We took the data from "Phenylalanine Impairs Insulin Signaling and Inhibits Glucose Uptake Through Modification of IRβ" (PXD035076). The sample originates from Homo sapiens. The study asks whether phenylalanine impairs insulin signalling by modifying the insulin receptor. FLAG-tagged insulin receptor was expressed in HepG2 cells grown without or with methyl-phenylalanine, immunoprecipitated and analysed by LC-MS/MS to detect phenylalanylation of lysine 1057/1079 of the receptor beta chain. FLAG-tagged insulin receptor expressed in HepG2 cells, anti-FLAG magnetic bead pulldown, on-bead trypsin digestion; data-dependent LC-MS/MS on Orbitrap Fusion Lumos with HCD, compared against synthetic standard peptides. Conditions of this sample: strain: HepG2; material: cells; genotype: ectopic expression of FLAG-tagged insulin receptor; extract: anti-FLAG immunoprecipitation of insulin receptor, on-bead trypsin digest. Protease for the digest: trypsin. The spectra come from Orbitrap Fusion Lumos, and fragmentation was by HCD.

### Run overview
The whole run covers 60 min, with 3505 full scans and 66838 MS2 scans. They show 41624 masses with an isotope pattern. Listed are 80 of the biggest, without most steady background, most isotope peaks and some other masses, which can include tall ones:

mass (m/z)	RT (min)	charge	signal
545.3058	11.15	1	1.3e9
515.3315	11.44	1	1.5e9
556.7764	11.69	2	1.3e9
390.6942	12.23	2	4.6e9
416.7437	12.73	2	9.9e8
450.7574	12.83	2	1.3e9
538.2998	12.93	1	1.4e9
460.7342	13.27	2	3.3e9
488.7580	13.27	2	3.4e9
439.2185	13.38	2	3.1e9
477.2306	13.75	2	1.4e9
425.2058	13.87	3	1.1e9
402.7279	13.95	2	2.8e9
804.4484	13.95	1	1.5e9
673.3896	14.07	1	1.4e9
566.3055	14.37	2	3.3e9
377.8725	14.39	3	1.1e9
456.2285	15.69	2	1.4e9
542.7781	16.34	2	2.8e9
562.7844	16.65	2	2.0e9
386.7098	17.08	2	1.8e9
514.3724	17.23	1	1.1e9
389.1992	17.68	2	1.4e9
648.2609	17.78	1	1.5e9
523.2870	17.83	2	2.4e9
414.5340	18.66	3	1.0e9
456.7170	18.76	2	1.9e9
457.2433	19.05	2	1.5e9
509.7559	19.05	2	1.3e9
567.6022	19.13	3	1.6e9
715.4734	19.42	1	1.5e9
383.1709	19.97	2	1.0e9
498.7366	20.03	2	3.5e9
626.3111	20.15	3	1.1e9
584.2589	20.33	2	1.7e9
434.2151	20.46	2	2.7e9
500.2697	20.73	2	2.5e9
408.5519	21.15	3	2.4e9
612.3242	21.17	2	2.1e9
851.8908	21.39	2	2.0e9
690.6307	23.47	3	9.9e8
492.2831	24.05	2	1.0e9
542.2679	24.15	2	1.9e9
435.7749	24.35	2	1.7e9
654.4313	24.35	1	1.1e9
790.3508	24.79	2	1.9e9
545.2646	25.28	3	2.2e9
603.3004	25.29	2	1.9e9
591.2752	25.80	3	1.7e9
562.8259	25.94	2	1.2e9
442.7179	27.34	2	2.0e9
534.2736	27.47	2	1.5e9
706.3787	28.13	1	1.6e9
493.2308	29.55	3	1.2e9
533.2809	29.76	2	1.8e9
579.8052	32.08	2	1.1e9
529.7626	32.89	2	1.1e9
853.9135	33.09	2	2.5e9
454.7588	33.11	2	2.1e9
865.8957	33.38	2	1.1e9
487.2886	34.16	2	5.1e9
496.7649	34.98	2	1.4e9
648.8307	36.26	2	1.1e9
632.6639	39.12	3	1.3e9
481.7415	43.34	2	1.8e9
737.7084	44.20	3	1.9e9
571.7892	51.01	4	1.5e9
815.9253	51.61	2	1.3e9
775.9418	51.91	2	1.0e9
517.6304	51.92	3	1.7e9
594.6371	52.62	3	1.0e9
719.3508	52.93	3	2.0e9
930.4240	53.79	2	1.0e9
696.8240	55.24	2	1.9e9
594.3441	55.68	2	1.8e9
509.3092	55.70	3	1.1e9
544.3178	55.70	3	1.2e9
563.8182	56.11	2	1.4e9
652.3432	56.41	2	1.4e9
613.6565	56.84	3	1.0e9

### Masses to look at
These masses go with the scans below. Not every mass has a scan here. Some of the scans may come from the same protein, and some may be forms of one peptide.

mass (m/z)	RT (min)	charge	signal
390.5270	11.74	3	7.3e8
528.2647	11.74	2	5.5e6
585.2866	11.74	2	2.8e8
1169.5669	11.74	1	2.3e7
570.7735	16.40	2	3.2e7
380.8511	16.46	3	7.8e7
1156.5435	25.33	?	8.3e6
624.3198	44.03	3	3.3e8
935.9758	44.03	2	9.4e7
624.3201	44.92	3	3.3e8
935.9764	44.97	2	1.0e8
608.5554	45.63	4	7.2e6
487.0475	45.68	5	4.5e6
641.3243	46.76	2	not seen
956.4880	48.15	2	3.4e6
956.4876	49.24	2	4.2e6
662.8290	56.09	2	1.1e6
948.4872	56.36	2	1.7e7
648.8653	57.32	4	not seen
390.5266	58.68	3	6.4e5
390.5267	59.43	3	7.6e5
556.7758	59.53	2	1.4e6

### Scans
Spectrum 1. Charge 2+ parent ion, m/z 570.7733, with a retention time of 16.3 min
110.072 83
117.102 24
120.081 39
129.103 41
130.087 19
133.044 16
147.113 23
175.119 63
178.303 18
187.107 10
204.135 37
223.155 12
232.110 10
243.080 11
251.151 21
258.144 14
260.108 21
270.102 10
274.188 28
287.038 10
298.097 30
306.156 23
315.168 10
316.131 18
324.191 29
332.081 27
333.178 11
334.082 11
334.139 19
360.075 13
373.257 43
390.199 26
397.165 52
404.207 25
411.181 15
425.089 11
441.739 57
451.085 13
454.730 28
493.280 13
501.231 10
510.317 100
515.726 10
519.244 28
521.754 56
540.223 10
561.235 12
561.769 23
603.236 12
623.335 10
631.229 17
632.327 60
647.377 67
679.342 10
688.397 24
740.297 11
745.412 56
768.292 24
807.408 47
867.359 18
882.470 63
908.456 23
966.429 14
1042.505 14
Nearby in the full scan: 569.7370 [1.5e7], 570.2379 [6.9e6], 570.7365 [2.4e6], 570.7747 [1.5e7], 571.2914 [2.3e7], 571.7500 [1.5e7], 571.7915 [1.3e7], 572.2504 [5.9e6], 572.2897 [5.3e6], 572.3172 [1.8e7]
Best candidate: [Formyl]-GFTC[Carbamidomethyl]HHVVR
Confidence: high
Fragment annotation: 175.12 [y(1)+], 274.19 [y(2)+], 373.26 [y(3)+], 510.32 [y(4)+], 647.38 [y(5)+], 324.19 [y(5)++], 807.41 [y(6)+], 404.21 [y(6)++], 908.46 [y(7)+], 454.73 [y(7)++], 334.14 [b(3)+], 631.23 [b(5)+], 768.29 [b(6)+], 867.36 [b(7)+], 966.43 [b(8)+], 316.13 [b(3)-H2O+], 603.24 [a(5)+], 740.30 [a(6)+], 561.77 [precursor-H2O++], 270.10 [C[Carbamidomethyl]H-CO internal], 298.10 [C[Carbamidomethyl]H internal], 110.07 [imm H], 120.08 [imm F], 133.04 [imm C(cam)]

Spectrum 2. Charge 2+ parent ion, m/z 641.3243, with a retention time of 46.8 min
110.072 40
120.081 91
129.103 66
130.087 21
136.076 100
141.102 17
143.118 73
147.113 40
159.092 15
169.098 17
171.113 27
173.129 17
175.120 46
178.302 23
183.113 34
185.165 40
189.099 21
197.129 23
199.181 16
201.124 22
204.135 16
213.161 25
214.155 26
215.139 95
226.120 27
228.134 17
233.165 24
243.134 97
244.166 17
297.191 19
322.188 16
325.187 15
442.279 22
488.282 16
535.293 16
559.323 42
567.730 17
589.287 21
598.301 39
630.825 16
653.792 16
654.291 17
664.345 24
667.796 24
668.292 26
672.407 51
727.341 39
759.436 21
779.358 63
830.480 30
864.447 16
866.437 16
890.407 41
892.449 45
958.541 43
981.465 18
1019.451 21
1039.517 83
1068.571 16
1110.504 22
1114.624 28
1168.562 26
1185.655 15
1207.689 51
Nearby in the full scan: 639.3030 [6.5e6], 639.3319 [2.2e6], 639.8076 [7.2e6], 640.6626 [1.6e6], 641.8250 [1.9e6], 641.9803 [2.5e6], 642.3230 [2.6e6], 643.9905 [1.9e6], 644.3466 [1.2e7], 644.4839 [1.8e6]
Best candidate: IEFLN[Deamidated]EASVMK
Confidence: very high
Fragment annotation: 147.11 [y(1)+], 535.29 [y(5)+], 664.35 [y(6)+], 779.36 [y(7)+], 892.45 [y(8)+], 1039.52 [y(9)+], 1168.56 [y(10)+], 243.13 [b(2)+], 129.10 [y(1)-H2O+], 130.09 [y(1)-NH3+], 215.14 [a(2)+], 120.08 [imm F]

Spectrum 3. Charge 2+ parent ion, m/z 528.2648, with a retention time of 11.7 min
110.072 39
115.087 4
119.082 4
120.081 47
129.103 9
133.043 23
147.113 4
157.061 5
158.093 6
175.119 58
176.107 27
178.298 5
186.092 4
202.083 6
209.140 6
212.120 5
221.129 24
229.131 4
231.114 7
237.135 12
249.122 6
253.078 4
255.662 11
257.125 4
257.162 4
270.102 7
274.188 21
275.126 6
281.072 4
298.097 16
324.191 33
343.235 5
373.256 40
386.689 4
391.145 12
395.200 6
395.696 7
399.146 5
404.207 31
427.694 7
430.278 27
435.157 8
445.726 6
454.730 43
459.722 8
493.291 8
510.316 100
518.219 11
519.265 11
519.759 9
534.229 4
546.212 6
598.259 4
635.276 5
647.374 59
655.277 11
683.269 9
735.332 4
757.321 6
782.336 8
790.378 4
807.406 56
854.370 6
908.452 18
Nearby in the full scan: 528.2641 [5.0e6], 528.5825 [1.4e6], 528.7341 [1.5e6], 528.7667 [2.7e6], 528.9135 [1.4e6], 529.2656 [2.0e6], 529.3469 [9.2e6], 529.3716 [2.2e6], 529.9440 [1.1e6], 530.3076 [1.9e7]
Relative to scan 1, the neutral mass is about 85.02 Da lighter. Shared peaks include that scan's y(3)+, y(4)+, y(5)+, y(5)++, y(6)+, y(6)++, y(7)+ and y(7)++. Shifted by that mass: scan 1's b(3)+ to 249.12 (b(2)+ here), b(5)+ to 546.21 (b(4)+ here), b(6)+ to 683.27 (b(5)+ here), b(7)+ to 782.34 (b(6)+ here).
Best candidate: FTC[Carbamidomethyl]HHVVR
Confidence: very high
Fragment annotation: 175.12 [y(1)+], 274.19 [y(2)+], 373.26 [y(3)+], 510.32 [y(4)+], 255.66 [y(4)++], 647.37 [y(5)+], 324.19 [y(5)++], 807.41 [y(6)+], 404.21 [y(6)++], 908.45 [y(7)+], 454.73 [y(7)++], 249.12 [b(2)+], 546.21 [b(4)+], 683.27 [b(5)+], 782.34 [b(6)+], 158.09 [y(1)-NH3+], 257.16 [y(2)-NH3+], 493.29 [y(4)-NH3+], 790.38 [y(6)-NH3+], 395.70 [y(6)-NH3++], 445.73 [y(7)-H2O++], 231.11 [b(2)-H2O+], 391.15 [b(3)-H2O+], 221.13 [a(2)+], 518.22 [a(4)+], 655.28 [a(5)+], 209.14 [HV-CO internal], 237.14 [HV internal], 270.10 [C[Carbamidomethyl]H-CO internal], 275.13 [HH internal], 298.10 [C[Carbamidomethyl]H internal], 399.15 [TC[Carbamidomethyl]H internal], 435.16 [C[Carbamidomethyl]HH internal], 534.23 [C[Carbamidomethyl]HHV internal], 110.07 [imm H], 120.08 [imm F], 133.04 [imm C(cam)]

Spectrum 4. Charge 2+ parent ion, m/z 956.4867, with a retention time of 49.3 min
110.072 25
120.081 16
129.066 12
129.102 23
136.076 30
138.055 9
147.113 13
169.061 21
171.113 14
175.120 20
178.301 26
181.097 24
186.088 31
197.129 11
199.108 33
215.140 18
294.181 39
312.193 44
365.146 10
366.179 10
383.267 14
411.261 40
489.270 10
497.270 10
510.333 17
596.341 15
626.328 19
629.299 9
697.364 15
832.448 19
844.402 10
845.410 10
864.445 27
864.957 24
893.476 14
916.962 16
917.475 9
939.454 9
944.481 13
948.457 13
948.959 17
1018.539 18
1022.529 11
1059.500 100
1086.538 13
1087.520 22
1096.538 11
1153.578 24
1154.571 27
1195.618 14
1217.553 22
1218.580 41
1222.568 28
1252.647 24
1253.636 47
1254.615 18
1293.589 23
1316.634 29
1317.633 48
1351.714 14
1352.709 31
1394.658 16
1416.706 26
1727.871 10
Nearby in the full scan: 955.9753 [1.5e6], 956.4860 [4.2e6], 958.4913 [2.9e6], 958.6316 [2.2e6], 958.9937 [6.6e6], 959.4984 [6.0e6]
Best candidate: GQPTLVVMELM[Oxidation]AHGD[Carbamidomethyl]LK
Confidence: moderate
Fragment annotation: 147.11 [y(1)+], 489.27 [y(4)+], 626.33 [y(5)+], 697.36 [y(6)+], 844.40 [y(7)+], 1086.54 [y(9)+], 1217.55 [y(10)+], 1316.63 [y(11)+], 186.09 [b(2)+], 497.27 [b(5)+], 596.34 [b(6)+], 129.10 [y(1)-H2O+], 1022.53 [y(9)-CH4SO+], 1351.71 [y(12)-CH4SO+], 169.06 [b(2)-NH3+], 366.18 [b(4)-H2O+], 110.07 [imm H], 845.41 [y(7)+ M+1]

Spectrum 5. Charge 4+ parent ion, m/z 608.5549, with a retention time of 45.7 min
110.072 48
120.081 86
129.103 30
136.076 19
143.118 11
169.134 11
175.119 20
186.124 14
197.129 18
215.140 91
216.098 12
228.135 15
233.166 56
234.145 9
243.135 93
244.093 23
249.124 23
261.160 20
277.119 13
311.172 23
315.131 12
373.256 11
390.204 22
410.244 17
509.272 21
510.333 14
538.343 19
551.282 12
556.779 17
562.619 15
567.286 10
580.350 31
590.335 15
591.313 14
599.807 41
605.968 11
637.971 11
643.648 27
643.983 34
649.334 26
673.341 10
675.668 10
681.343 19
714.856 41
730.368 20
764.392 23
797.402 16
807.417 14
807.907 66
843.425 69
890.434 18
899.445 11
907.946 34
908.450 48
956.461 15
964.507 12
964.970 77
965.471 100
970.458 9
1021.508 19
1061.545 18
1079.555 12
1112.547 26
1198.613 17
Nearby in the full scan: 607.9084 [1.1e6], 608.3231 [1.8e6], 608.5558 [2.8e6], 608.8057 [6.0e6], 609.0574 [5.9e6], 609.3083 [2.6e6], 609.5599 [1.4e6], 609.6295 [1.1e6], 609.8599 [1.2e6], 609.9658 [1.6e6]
Relative to scan 3, the neutral mass is about 1375.68 Da heavier. The peaks in common include scan 3's y(1)+, y(3)+ and y(7)+.
Best candidate: IEFLNEASVMK[Carbamidomethyl]GFTC[Carbamidomethyl]HHVVR
Confidence: moderate
Fragment annotation: 175.12 [y(1)+], 373.26 [y(3)+], 908.45 [y(7)+], 1112.55 [y(9)+], 556.78 [y(9)++], 649.33 [y(10)++], 714.86 [y(11)++], 764.39 [y(12)++], 807.91 [y(13)++], 843.43 [y(14)++], 562.62 [y(14)+++], 907.95 [y(15)++], 964.97 [y(16)++], 643.65 [y(16)+++], 1021.51 [y(17)++], 681.34 [y(17)+++], 730.37 [y(18)+++], 243.14 [b(2)+], 390.20 [b(3)+], 956.46 [y(16)-NH3++], 215.14 [a(2)+], 216.10 [NE-CO internal], 228.14 [LN internal], 233.17 [FL-CO internal], 244.09 [NE internal], 249.12 [FT internal], 261.16 [FL internal], 277.12 [EF internal], 315.13 [NEA internal], 110.07 [imm H], 120.08 [imm F], 643.98 [y(16)+++ M+1], 965.47 [y(16)++ M+1]

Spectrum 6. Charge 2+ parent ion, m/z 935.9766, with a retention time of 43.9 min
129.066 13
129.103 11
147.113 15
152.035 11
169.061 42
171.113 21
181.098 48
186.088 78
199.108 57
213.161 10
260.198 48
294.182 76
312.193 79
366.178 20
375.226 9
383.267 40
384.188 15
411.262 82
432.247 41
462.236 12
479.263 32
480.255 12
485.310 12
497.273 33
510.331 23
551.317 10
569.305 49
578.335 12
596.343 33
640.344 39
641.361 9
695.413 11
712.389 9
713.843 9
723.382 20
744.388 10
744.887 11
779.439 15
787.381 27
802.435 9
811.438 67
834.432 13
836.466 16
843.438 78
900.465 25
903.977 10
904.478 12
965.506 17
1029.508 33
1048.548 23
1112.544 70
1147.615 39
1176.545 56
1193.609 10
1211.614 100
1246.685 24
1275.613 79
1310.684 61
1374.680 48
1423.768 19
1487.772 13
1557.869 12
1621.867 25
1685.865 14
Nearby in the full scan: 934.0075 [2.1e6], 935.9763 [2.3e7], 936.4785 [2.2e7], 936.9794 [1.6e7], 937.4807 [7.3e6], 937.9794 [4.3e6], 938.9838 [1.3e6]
Best candidate: GQPTLVVM[Oxidation]ELM[Oxidation]AHGDLK
Confidence: very high
Fragment annotation: 147.11 [y(1)+], 260.20 [y(2)+], 375.23 [y(3)+], 432.25 [y(4)+], 569.31 [y(5)+], 640.34 [y(6)+], 787.38 [y(7)+], 900.47 [y(8)+], 1029.51 [y(9)+], 1176.55 [y(10)+], 1275.61 [y(11)+], 1374.68 [y(12)+], 1487.77 [y(13)+], 744.39 [y(13)++], 1685.87 [y(15)+], 843.44 [y(15)++], 186.09 [b(2)+], 384.19 [b(4)+], 497.27 [b(5)+], 596.34 [b(6)+], 695.41 [b(7)+], 129.10 [y(1)-H2O+], 723.38 [y(7)-CH4SO+], 836.47 [y(8)-CH4SO+], 965.51 [y(9)-CH4SO+], 1112.54 [y(10)-CH4SO+], 1211.61 [y(11)-CH4SO+], 1310.68 [y(12)-CH4SO+], 1423.77 [y(13)-CH4SO+], 712.39 [y(13)-CH4SO++], 1621.87 [y(15)-CH4SO+], 811.44 [y(15)-CH4SO++], 834.43 [y(15)-H2O++], 169.06 [b(2)-NH3+], 366.18 [b(4)-H2O+], 479.26 [b(5)-H2O+], 578.34 [b(6)-H2O+], 903.98 [precursor-CH4SO++], 171.11 [PT-CO internal], 181.10 [PT-H2O internal], 199.11 [PT internal], 213.16 [LV internal], 294.18 [PTL-H2O internal], 312.19 [PTL internal], 411.26 [PTLV internal], 510.33 [PTLVV internal], 744.89 [y(13)++ M+1], 904.48 [precursor-CH4SO++ M+1]

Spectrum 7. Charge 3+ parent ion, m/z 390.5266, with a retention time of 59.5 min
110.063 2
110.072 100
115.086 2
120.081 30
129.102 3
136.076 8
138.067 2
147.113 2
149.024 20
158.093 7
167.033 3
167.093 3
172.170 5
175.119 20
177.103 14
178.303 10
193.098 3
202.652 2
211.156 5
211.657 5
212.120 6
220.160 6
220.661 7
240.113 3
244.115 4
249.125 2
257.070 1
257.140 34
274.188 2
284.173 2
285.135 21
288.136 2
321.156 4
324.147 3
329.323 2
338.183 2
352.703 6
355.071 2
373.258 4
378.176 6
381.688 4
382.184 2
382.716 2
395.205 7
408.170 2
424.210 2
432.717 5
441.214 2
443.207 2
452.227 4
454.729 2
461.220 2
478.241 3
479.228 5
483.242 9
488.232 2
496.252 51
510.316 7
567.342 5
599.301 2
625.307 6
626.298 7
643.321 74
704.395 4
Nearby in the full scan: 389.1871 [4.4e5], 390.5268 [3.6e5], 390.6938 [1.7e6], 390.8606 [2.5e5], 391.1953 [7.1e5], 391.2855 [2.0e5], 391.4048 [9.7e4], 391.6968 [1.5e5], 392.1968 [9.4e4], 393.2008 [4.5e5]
Relative to scan 1, the neutral mass is about 29.03 Da heavier. Shared peaks include scan 1's y(1)+, y(2)+ and y(3)+.
Best candidate: GFTC[Carbamidomethyl]HH[Carbamidomethyl]VVR
Confidence: low
Also possible: GFTC[Carbamidomethyl]H[Carbamidomethyl]HVVR (very low)
These differ only in where the modification sits.
Fragment annotation (first sequence): 175.12 [y(1)+], 274.19 [y(2)+], 373.26 [y(3)+], 567.34 [y(4)+], 284.17 [y(4)++], 704.40 [y(5)+], 352.70 [y(5)++], 432.72 [y(6)++], 483.24 [y(7)++], 158.09 [y(1)-NH3+], 424.21 [y(6)-NH3++], 288.14 [b(3)-H2O+], 177.10 [a(2)+], 110.07 [imm H], 120.08 [imm F]

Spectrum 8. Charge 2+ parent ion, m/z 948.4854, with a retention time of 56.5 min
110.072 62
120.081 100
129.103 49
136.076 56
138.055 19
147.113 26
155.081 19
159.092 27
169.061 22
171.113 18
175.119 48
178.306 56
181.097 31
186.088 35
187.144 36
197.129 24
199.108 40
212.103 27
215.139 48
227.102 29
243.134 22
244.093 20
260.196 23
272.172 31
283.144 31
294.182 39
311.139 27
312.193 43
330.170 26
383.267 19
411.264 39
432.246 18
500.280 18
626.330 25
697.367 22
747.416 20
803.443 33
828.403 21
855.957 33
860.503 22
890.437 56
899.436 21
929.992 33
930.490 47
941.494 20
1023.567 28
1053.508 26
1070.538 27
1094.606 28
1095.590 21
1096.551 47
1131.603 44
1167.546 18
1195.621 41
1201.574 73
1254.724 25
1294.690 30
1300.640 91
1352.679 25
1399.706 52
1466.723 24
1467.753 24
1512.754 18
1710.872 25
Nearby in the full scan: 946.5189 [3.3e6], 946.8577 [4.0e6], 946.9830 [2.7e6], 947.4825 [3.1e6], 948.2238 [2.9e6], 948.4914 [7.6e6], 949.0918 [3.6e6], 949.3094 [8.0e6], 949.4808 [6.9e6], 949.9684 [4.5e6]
Best candidate: GQPTLVVMELMAH[Carbamidomethyl]GDLK
Confidence: very low
Fragment annotation: 147.11 [y(1)+], 260.20 [y(2)+], 432.25 [y(4)+], 626.33 [y(5)+], 697.37 [y(6)+], 828.40 [y(7)+], 941.49 [y(8)+], 1070.54 [y(9)+], 1201.57 [y(10)+], 1300.64 [y(11)+], 1399.71 [y(12)+], 1710.87 [y(15)+], 855.96 [y(15)++], 186.09 [b(2)+], 283.14 [b(3)+], 129.10 [y(1)-H2O+], 1053.51 [y(9)-NH3+], 169.06 [b(2)-NH3+], 294.18 [PTL-H2O internal], 312.19 [PTL internal], 411.26 [PTLV internal], 110.07 [imm H]

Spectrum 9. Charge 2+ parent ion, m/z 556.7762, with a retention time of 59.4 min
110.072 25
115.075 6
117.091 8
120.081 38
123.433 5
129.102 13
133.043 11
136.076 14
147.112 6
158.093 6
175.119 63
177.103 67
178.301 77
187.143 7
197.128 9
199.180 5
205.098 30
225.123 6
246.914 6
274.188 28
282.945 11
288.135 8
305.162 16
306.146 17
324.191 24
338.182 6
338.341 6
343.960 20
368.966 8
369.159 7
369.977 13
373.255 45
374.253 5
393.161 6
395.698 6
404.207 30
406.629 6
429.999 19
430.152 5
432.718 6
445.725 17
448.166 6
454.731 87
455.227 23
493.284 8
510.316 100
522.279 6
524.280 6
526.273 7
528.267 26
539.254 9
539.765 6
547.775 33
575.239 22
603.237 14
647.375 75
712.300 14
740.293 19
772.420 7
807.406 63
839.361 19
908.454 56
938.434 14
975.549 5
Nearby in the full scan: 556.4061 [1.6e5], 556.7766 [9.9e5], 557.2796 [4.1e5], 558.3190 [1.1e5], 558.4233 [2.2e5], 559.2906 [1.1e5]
Relative to scan 1, the neutral mass is about 27.99 Da lighter. Shared peaks include that scan's y(3)+, y(4)+, y(5)+, y(5)++, y(6)+, y(6)++, y(7)+ and y(7)++. Moved by the same mass: that scan's b(3)+ to 306.15, b(5)+ to 603.24, b(6)+ to 740.29, b(7)+ to 839.36, b(8)+ to 938.43.
Best candidate: GFTC[Carbamidomethyl]HHVVR
Confidence: very high
Fragment annotation: 175.12 [y(1)+], 274.19 [y(2)+], 373.26 [y(3)+], 510.32 [y(4)+], 647.38 [y(5)+], 324.19 [y(5)++], 807.41 [y(6)+], 404.21 [y(6)++], 908.45 [y(7)+], 454.73 [y(7)++], 528.27 [y(8)++], 205.10 [b(2)+], 306.15 [b(3)+], 603.24 [b(5)+], 740.29 [b(6)+], 839.36 [b(7)+], 938.43 [b(8)+], 158.09 [y(1)-NH3+], 493.28 [y(4)-NH3+], 395.70 [y(6)-NH3++], 445.73 [y(7)-H2O++], 288.14 [b(3)-H2O+], 448.17 [b(4)-H2O+], 177.10 [a(2)+], 575.24 [a(5)+], 712.30 [a(6)+], 547.78 [precursor-H2O++], 110.07 [imm H], 120.08 [imm F], 133.04 [imm C(cam)]

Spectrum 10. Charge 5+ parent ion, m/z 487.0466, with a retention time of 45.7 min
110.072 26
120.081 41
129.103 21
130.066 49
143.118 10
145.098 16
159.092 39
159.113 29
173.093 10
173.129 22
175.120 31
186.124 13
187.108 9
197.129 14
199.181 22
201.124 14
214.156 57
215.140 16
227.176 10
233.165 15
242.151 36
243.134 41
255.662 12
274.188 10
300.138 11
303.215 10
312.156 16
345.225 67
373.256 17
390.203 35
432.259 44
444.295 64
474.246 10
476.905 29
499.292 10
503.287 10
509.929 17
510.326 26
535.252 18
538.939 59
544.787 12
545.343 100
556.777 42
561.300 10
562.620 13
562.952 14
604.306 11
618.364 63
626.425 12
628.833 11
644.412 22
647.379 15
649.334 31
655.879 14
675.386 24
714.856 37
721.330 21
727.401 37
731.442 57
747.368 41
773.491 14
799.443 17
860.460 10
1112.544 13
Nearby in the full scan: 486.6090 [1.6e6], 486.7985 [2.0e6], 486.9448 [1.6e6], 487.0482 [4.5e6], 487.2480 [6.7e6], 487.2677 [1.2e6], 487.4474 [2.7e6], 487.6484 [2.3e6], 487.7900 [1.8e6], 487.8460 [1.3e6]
Relative to scan 9, this peptide measures about 1318.66 Da heavier. Shared peaks include that scan's y(1)+, y(2)+, y(3)+ and y(5)+.
Best candidate: IEFLNEASVMK[Carbamidomethyl]GFTC[Carbamidomethyl]HHVVR
Confidence: moderate
Fragment annotation: 175.12 [y(1)+], 274.19 [y(2)+], 373.26 [y(3)+], 255.66 [y(4)++], 647.38 [y(5)+], 1112.54 [y(9)+], 556.78 [y(9)++], 649.33 [y(10)++], 714.86 [y(11)++], 476.91 [y(11)+++], 509.93 [y(12)+++], 538.94 [y(13)+++], 562.62 [y(14)+++], 243.13 [b(2)+], 390.20 [b(3)+], 503.29 [b(4)+], 215.14 [a(2)+], 110.07 [imm H], 120.08 [imm F], 562.95 [y(14)+++ M+1]

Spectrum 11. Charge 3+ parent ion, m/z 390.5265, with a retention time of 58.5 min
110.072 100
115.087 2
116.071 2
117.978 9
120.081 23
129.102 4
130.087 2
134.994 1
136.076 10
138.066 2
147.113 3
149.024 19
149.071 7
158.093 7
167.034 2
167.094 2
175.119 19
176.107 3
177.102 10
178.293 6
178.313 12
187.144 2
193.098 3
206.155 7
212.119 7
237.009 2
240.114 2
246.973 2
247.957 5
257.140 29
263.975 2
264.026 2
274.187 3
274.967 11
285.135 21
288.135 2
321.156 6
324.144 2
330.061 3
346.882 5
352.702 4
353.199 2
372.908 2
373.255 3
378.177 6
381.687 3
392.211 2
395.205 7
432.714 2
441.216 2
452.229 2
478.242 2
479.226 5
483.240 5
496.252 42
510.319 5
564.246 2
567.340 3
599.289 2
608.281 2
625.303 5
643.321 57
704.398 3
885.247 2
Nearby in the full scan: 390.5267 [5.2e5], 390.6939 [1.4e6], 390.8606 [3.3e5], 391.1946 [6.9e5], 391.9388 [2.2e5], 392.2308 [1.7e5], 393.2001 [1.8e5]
Relative to scan 9, the neutral mass is about 57.02 Da heavier. Recurring here: that scan's y(1)+, y(2)+, y(3)+ and y(4)+. Moved by the same mass, divided by the ion's charge: that scan's y(5)+ to 704.40, y(5)++ to 352.70, y(6)++ to 432.71, y(7)++ to 483.24.
Best candidate: GFTC[Carbamidomethyl]H[Carbamidomethyl]HVVR
Confidence: low
Also possible: GFTC[Carbamidomethyl]HH[Carbamidomethyl]VVR (very low)
These differ only in where the modification sits.
Fragment annotation (first sequence): 175.12 [y(1)+], 274.19 [y(2)+], 373.26 [y(3)+], 510.32 [y(4)+], 704.40 [y(5)+], 352.70 [y(5)++], 432.71 [y(6)++], 483.24 [y(7)++], 158.09 [y(1)-NH3+], 288.14 [b(3)-H2O+], 177.10 [a(2)+], 110.07 [imm H], 120.08 [imm F]

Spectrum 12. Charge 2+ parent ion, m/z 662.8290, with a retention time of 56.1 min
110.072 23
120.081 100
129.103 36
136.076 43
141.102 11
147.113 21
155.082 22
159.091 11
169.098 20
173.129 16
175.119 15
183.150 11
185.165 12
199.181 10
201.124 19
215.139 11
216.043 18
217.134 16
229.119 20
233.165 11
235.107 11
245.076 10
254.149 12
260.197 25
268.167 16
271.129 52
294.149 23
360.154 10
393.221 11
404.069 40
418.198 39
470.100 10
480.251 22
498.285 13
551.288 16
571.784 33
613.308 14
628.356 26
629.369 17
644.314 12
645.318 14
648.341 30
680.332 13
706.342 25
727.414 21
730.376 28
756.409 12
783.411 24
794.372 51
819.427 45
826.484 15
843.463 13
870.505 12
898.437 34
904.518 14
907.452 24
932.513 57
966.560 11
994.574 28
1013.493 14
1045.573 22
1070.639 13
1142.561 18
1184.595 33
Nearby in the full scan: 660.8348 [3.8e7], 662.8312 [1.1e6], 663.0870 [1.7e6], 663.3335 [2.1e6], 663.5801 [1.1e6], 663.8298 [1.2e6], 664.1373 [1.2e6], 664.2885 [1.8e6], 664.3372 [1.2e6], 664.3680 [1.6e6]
Best candidate: [Formyl]-IEFLNEASVM[Oxidation]K
Confidence: high
Fragment annotation: 147.11 [y(1)+], 294.15 [y(2)+], 393.22 [y(3)+], 480.25 [y(4)+], 551.29 [y(5)+], 680.33 [y(6)+], 794.37 [y(7)+], 907.45 [y(8)+], 271.13 [b(2)+], 418.20 [b(3)+], 129.10 [y(1)-H2O+], 730.38 [y(7)-CH4SO+], 843.46 [y(8)-CH4SO+], 1013.49 [b(9)-H2O+], 120.08 [imm F]

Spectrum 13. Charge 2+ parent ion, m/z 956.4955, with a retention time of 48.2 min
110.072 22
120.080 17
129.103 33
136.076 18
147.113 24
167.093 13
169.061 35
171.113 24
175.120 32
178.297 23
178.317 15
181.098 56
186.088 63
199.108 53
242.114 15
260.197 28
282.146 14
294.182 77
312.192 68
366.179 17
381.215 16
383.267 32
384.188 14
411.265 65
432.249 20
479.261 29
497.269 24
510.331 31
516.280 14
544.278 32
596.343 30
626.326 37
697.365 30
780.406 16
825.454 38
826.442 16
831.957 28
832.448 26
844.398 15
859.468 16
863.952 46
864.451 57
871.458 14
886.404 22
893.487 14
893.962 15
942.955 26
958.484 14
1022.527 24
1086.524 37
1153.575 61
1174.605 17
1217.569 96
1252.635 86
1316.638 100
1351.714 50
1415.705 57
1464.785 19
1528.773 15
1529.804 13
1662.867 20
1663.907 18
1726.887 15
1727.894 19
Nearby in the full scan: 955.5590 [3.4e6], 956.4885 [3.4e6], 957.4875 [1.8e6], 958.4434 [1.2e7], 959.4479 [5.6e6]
Best candidate: GQPTLVVMELM[Oxidation]AH[Carbamidomethyl]GDLK
Confidence: very low
Also possible: GQPTLVVMELM[Oxidation]AHGD[Carbamidomethyl]LK (very low)
These differ only in where the modification sits.
Fragment annotation (first sequence): 147.11 [y(1)+], 260.20 [y(2)+], 432.25 [y(4)+], 626.33 [y(5)+], 697.37 [y(6)+], 844.40 [y(7)+], 1086.52 [y(9)+], 1217.57 [y(10)+], 1316.64 [y(11)+], 1415.71 [y(12)+], 1528.77 [y(13)+], 1726.89 [y(15)+], 863.95 [y(15)++], 186.09 [b(2)+], 384.19 [b(4)+], 497.27 [b(5)+], 596.34 [b(6)+], 826.44 [b(8)+], 129.10 [y(1)-H2O+], 780.41 [y(7)-CH4SO+], 893.49 [y(8)-CH4SO+], 1022.53 [y(9)-CH4SO+], 1153.58 [y(10)-CH4SO+], 1252.64 [y(11)-CH4SO+], 1351.71 [y(12)-CH4SO+], 1464.79 [y(13)-CH4SO+], 169.06 [b(2)-NH3+], 366.18 [b(4)-H2O+], 479.26 [b(5)-H2O+], 294.18 [PTL-H2O internal], 312.19 [PTL internal], 510.33 [PTLVV internal], 110.07 [imm H], 864.45 [y(15)++ M+1], 1727.89 [y(15)+ M+1]

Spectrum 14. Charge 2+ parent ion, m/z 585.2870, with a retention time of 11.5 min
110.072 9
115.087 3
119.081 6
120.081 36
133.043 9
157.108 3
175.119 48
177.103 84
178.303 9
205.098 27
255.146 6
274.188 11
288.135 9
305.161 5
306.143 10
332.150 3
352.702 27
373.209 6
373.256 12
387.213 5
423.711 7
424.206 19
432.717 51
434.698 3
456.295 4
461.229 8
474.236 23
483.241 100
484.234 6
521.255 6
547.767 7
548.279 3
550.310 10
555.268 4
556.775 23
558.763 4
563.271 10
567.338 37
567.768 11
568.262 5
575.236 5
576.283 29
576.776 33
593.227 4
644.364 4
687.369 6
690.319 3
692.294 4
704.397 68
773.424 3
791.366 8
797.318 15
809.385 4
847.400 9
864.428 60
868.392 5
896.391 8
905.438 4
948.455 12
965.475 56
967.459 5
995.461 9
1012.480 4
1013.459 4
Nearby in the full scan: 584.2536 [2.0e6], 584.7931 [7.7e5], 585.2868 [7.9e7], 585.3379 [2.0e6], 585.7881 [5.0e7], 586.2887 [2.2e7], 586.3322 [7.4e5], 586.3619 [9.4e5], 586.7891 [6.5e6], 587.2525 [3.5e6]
Compared with scan 9, the neutral mass is about 57.02 Da heavier. Shared peaks include that scan's b(2)+, b(3)+, y(1)+, y(2)+ and y(3)+. Moved by the same mass: that scan's b(6)+ to 797.32, b(7)+ to 896.39, b(8)+ to 995.46, y(4)+ to 567.34, y(5)+ to 704.40.
Best candidate: GFTC[Carbamidomethyl]HH[Carbamidomethyl]VVR
Confidence: high
Fragment annotation: 175.12 [y(1)+], 274.19 [y(2)+], 373.26 [y(3)+], 567.34 [y(4)+], 704.40 [y(5)+], 352.70 [y(5)++], 864.43 [y(6)+], 432.72 [y(6)++], 965.48 [y(7)+], 483.24 [y(7)++], 556.78 [y(8)++], 205.10 [b(2)+], 306.14 [b(3)+], 797.32 [b(6)+], 896.39 [b(7)+], 995.46 [b(8)+], 157.11 [y(1)-H2O+], 550.31 [y(4)-NH3+], 687.37 [y(5)-NH3+], 847.40 [y(6)-NH3+], 424.21 [y(6)-NH3++], 948.46 [y(7)-NH3+], 474.24 [y(7)-H2O++], 547.77 [y(8)-H2O++], 288.14 [b(3)-H2O+], 177.10 [a(2)+], 868.39 [a(7)+], 967.46 [a(8)+], 576.28 [precursor-H2O++], 576.78 [precursor-NH3++], 332.15 [HH[Carbamidomethyl] internal], 593.23 [TC[Carbamidomethyl]HH[Carbamidomethyl] internal], 110.07 [imm H], 120.08 [imm F], 133.04 [imm C(cam)]

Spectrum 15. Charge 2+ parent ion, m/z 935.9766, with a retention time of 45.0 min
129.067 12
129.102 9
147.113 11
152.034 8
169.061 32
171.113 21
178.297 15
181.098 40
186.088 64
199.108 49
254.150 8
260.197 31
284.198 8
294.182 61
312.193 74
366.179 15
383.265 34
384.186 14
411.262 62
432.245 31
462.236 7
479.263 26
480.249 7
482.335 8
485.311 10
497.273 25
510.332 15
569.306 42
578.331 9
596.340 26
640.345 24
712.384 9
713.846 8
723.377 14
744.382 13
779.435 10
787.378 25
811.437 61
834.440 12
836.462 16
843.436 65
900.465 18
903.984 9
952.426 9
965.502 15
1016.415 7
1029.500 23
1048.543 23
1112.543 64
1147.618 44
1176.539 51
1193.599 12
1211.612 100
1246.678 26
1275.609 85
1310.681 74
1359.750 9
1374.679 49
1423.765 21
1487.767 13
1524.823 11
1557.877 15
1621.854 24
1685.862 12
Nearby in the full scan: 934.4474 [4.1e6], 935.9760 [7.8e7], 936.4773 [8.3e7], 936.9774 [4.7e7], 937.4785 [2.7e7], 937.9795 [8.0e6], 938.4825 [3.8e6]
The same precursor as scan 6. Recurring here: scan 6's y(9)+, y(10)+, y(11)+, y(12)+, y(13)+, y(13)++, y(15)+ and y(15)++.
Best candidate: GQPTLVVM[Oxidation]ELM[Oxidation]AHGDLK
Confidence: very high
Fragment annotation: 147.11 [y(1)+], 260.20 [y(2)+], 432.25 [y(4)+], 569.31 [y(5)+], 640.35 [y(6)+], 787.38 [y(7)+], 900.47 [y(8)+], 1029.50 [y(9)+], 1176.54 [y(10)+], 1275.61 [y(11)+], 1374.68 [y(12)+], 1487.77 [y(13)+], 744.38 [y(13)++], 1685.86 [y(15)+], 843.44 [y(15)++], 186.09 [b(2)+], 384.19 [b(4)+], 497.27 [b(5)+], 596.34 [b(6)+], 129.10 [y(1)-H2O+], 723.38 [y(7)-CH4SO+], 836.46 [y(8)-CH4SO+], 965.50 [y(9)-CH4SO+], 1112.54 [y(10)-CH4SO+], 1211.61 [y(11)-CH4SO+], 1310.68 [y(12)-CH4SO+], 1423.77 [y(13)-CH4SO+], 712.38 [y(13)-CH4SO++], 1621.85 [y(15)-CH4SO+], 811.44 [y(15)-CH4SO++], 169.06 [b(2)-NH3+], 366.18 [b(4)-H2O+], 479.26 [b(5)-H2O+], 480.25 [b(5)-NH3+], 578.33 [b(6)-H2O+], 171.11 [PT-CO internal], 181.10 [PT-H2O internal], 199.11 [PT internal], 294.18 [PTL-H2O internal], 312.19 [PTL internal], 411.26 [PTLV internal], 510.33 [PTLVV internal]

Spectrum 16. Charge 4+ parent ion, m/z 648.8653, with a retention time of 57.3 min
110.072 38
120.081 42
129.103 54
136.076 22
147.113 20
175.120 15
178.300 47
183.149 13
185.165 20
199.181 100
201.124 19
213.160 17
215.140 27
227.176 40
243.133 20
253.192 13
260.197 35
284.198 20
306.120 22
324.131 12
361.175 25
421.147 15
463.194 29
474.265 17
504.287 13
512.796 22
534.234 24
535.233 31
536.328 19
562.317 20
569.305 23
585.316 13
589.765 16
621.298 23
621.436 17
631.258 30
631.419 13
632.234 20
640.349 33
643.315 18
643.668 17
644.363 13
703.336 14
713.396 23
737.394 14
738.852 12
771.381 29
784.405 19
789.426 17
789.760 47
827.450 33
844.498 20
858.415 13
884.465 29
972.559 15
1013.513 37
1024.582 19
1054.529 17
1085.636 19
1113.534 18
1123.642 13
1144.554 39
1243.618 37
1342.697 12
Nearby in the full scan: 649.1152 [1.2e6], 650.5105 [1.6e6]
Relative to scan 6, this peptide measures about 721.49 Da heavier. Recurring here: that scan's y(1)+, y(2)+, y(5)+ and y(6)+.
Best candidate: LLGVVSK[Carbamidomethyl]GQPTLVVMELMAHGDLK
Confidence: moderate
Fragment annotation: 147.11 [y(1)+], 260.20 [y(2)+], 569.31 [y(5)+], 640.35 [y(6)+], 771.38 [y(7)+], 884.47 [y(8)+], 1013.51 [y(9)+], 1144.55 [y(10)+], 1243.62 [y(11)+], 1342.70 [y(12)+], 827.45 [y(15)++], 737.39 [y(20)+++], 789.43 [y(22)+++], 227.18 [b(2)+], 284.20 [b(3)+], 129.10 [y(1)-H2O+], 199.18 [a(2)+], 644.36 [precursor-H2O++++], 110.07 [imm H]

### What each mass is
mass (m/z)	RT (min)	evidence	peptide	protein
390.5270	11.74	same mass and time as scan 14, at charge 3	GFTC[Carbamidomethyl]HH[Carbamidomethyl]VVR	INSR
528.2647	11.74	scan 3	FTC[Carbamidomethyl]HHVVR	INSR
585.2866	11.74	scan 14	GFTC[Carbamidomethyl]HH[Carbamidomethyl]VVR	INSR
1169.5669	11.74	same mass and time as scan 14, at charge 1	GFTC[Carbamidomethyl]HH[Carbamidomethyl]VVR	INSR
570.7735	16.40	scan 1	[Formyl]-GFTC[Carbamidomethyl]HHVVR	INSR
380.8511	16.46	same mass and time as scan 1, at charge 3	[Formyl]-GFTC[Carbamidomethyl]HHVVR	INSR
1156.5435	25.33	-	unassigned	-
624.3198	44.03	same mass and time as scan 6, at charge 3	GQPTLVVM[Oxidation]ELM[Oxidation]AHGDLK	INSR
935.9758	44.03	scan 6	GQPTLVVM[Oxidation]ELM[Oxidation]AHGDLK	INSR
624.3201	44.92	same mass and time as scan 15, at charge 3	GQPTLVVM[Oxidation]ELM[Oxidation]AHGDLK	INSR
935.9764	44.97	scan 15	GQPTLVVM[Oxidation]ELM[Oxidation]AHGDLK	INSR
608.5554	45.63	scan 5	IEFLNEASVMK[Carbamidomethyl]GFTC[Carbamidomethyl]HHVVR (uncertain)	INSR, if the peptide is right
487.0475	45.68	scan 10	IEFLNEASVMK[Carbamidomethyl]GFTC[Carbamidomethyl]HHVVR (uncertain)	INSR, if the peptide is right
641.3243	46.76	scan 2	IEFLN[Deamidated]EASVMK	INSR (or a close relative)
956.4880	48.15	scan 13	GQPTLVVMELM[Oxidation]AH[Carbamidomethyl]GDLK (only a guess)	INSR, if the peptide is right
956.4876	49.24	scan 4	GQPTLVVMELM[Oxidation]AHGD[Carbamidomethyl]LK (uncertain)	INSR, if the peptide is right
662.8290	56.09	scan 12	[Formyl]-IEFLNEASVM[Oxidation]K	INSR (or a close relative)
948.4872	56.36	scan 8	GQPTLVVMELMAH[Carbamidomethyl]GDLK (only a guess)	INSR, if the peptide is right
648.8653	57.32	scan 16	LLGVVSK[Carbamidomethyl]GQPTLVVMELMAHGDLK (uncertain)	INSR, if the peptide is right
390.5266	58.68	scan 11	GFTC[Carbamidomethyl]H[Carbamidomethyl]HVVR (uncertain)	INSR, if the peptide is right
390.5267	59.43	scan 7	GFTC[Carbamidomethyl]HH[Carbamidomethyl]VVR (uncertain)	INSR, if the peptide is right
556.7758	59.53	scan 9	GFTC[Carbamidomethyl]HHVVR	INSR

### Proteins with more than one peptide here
- Scans 1, 2, 3, 6, 9, 12, 14 and 15: 4 peptides of Insulin receptor (INSR, P06213). These scans cover residues 1069-1088 and 1096-1112 of its 1382 residues. 1 of the peptides could also come from a close relative. Scans 4, 5, 7, 8, 10, 11, 13 and 16 may belong here too.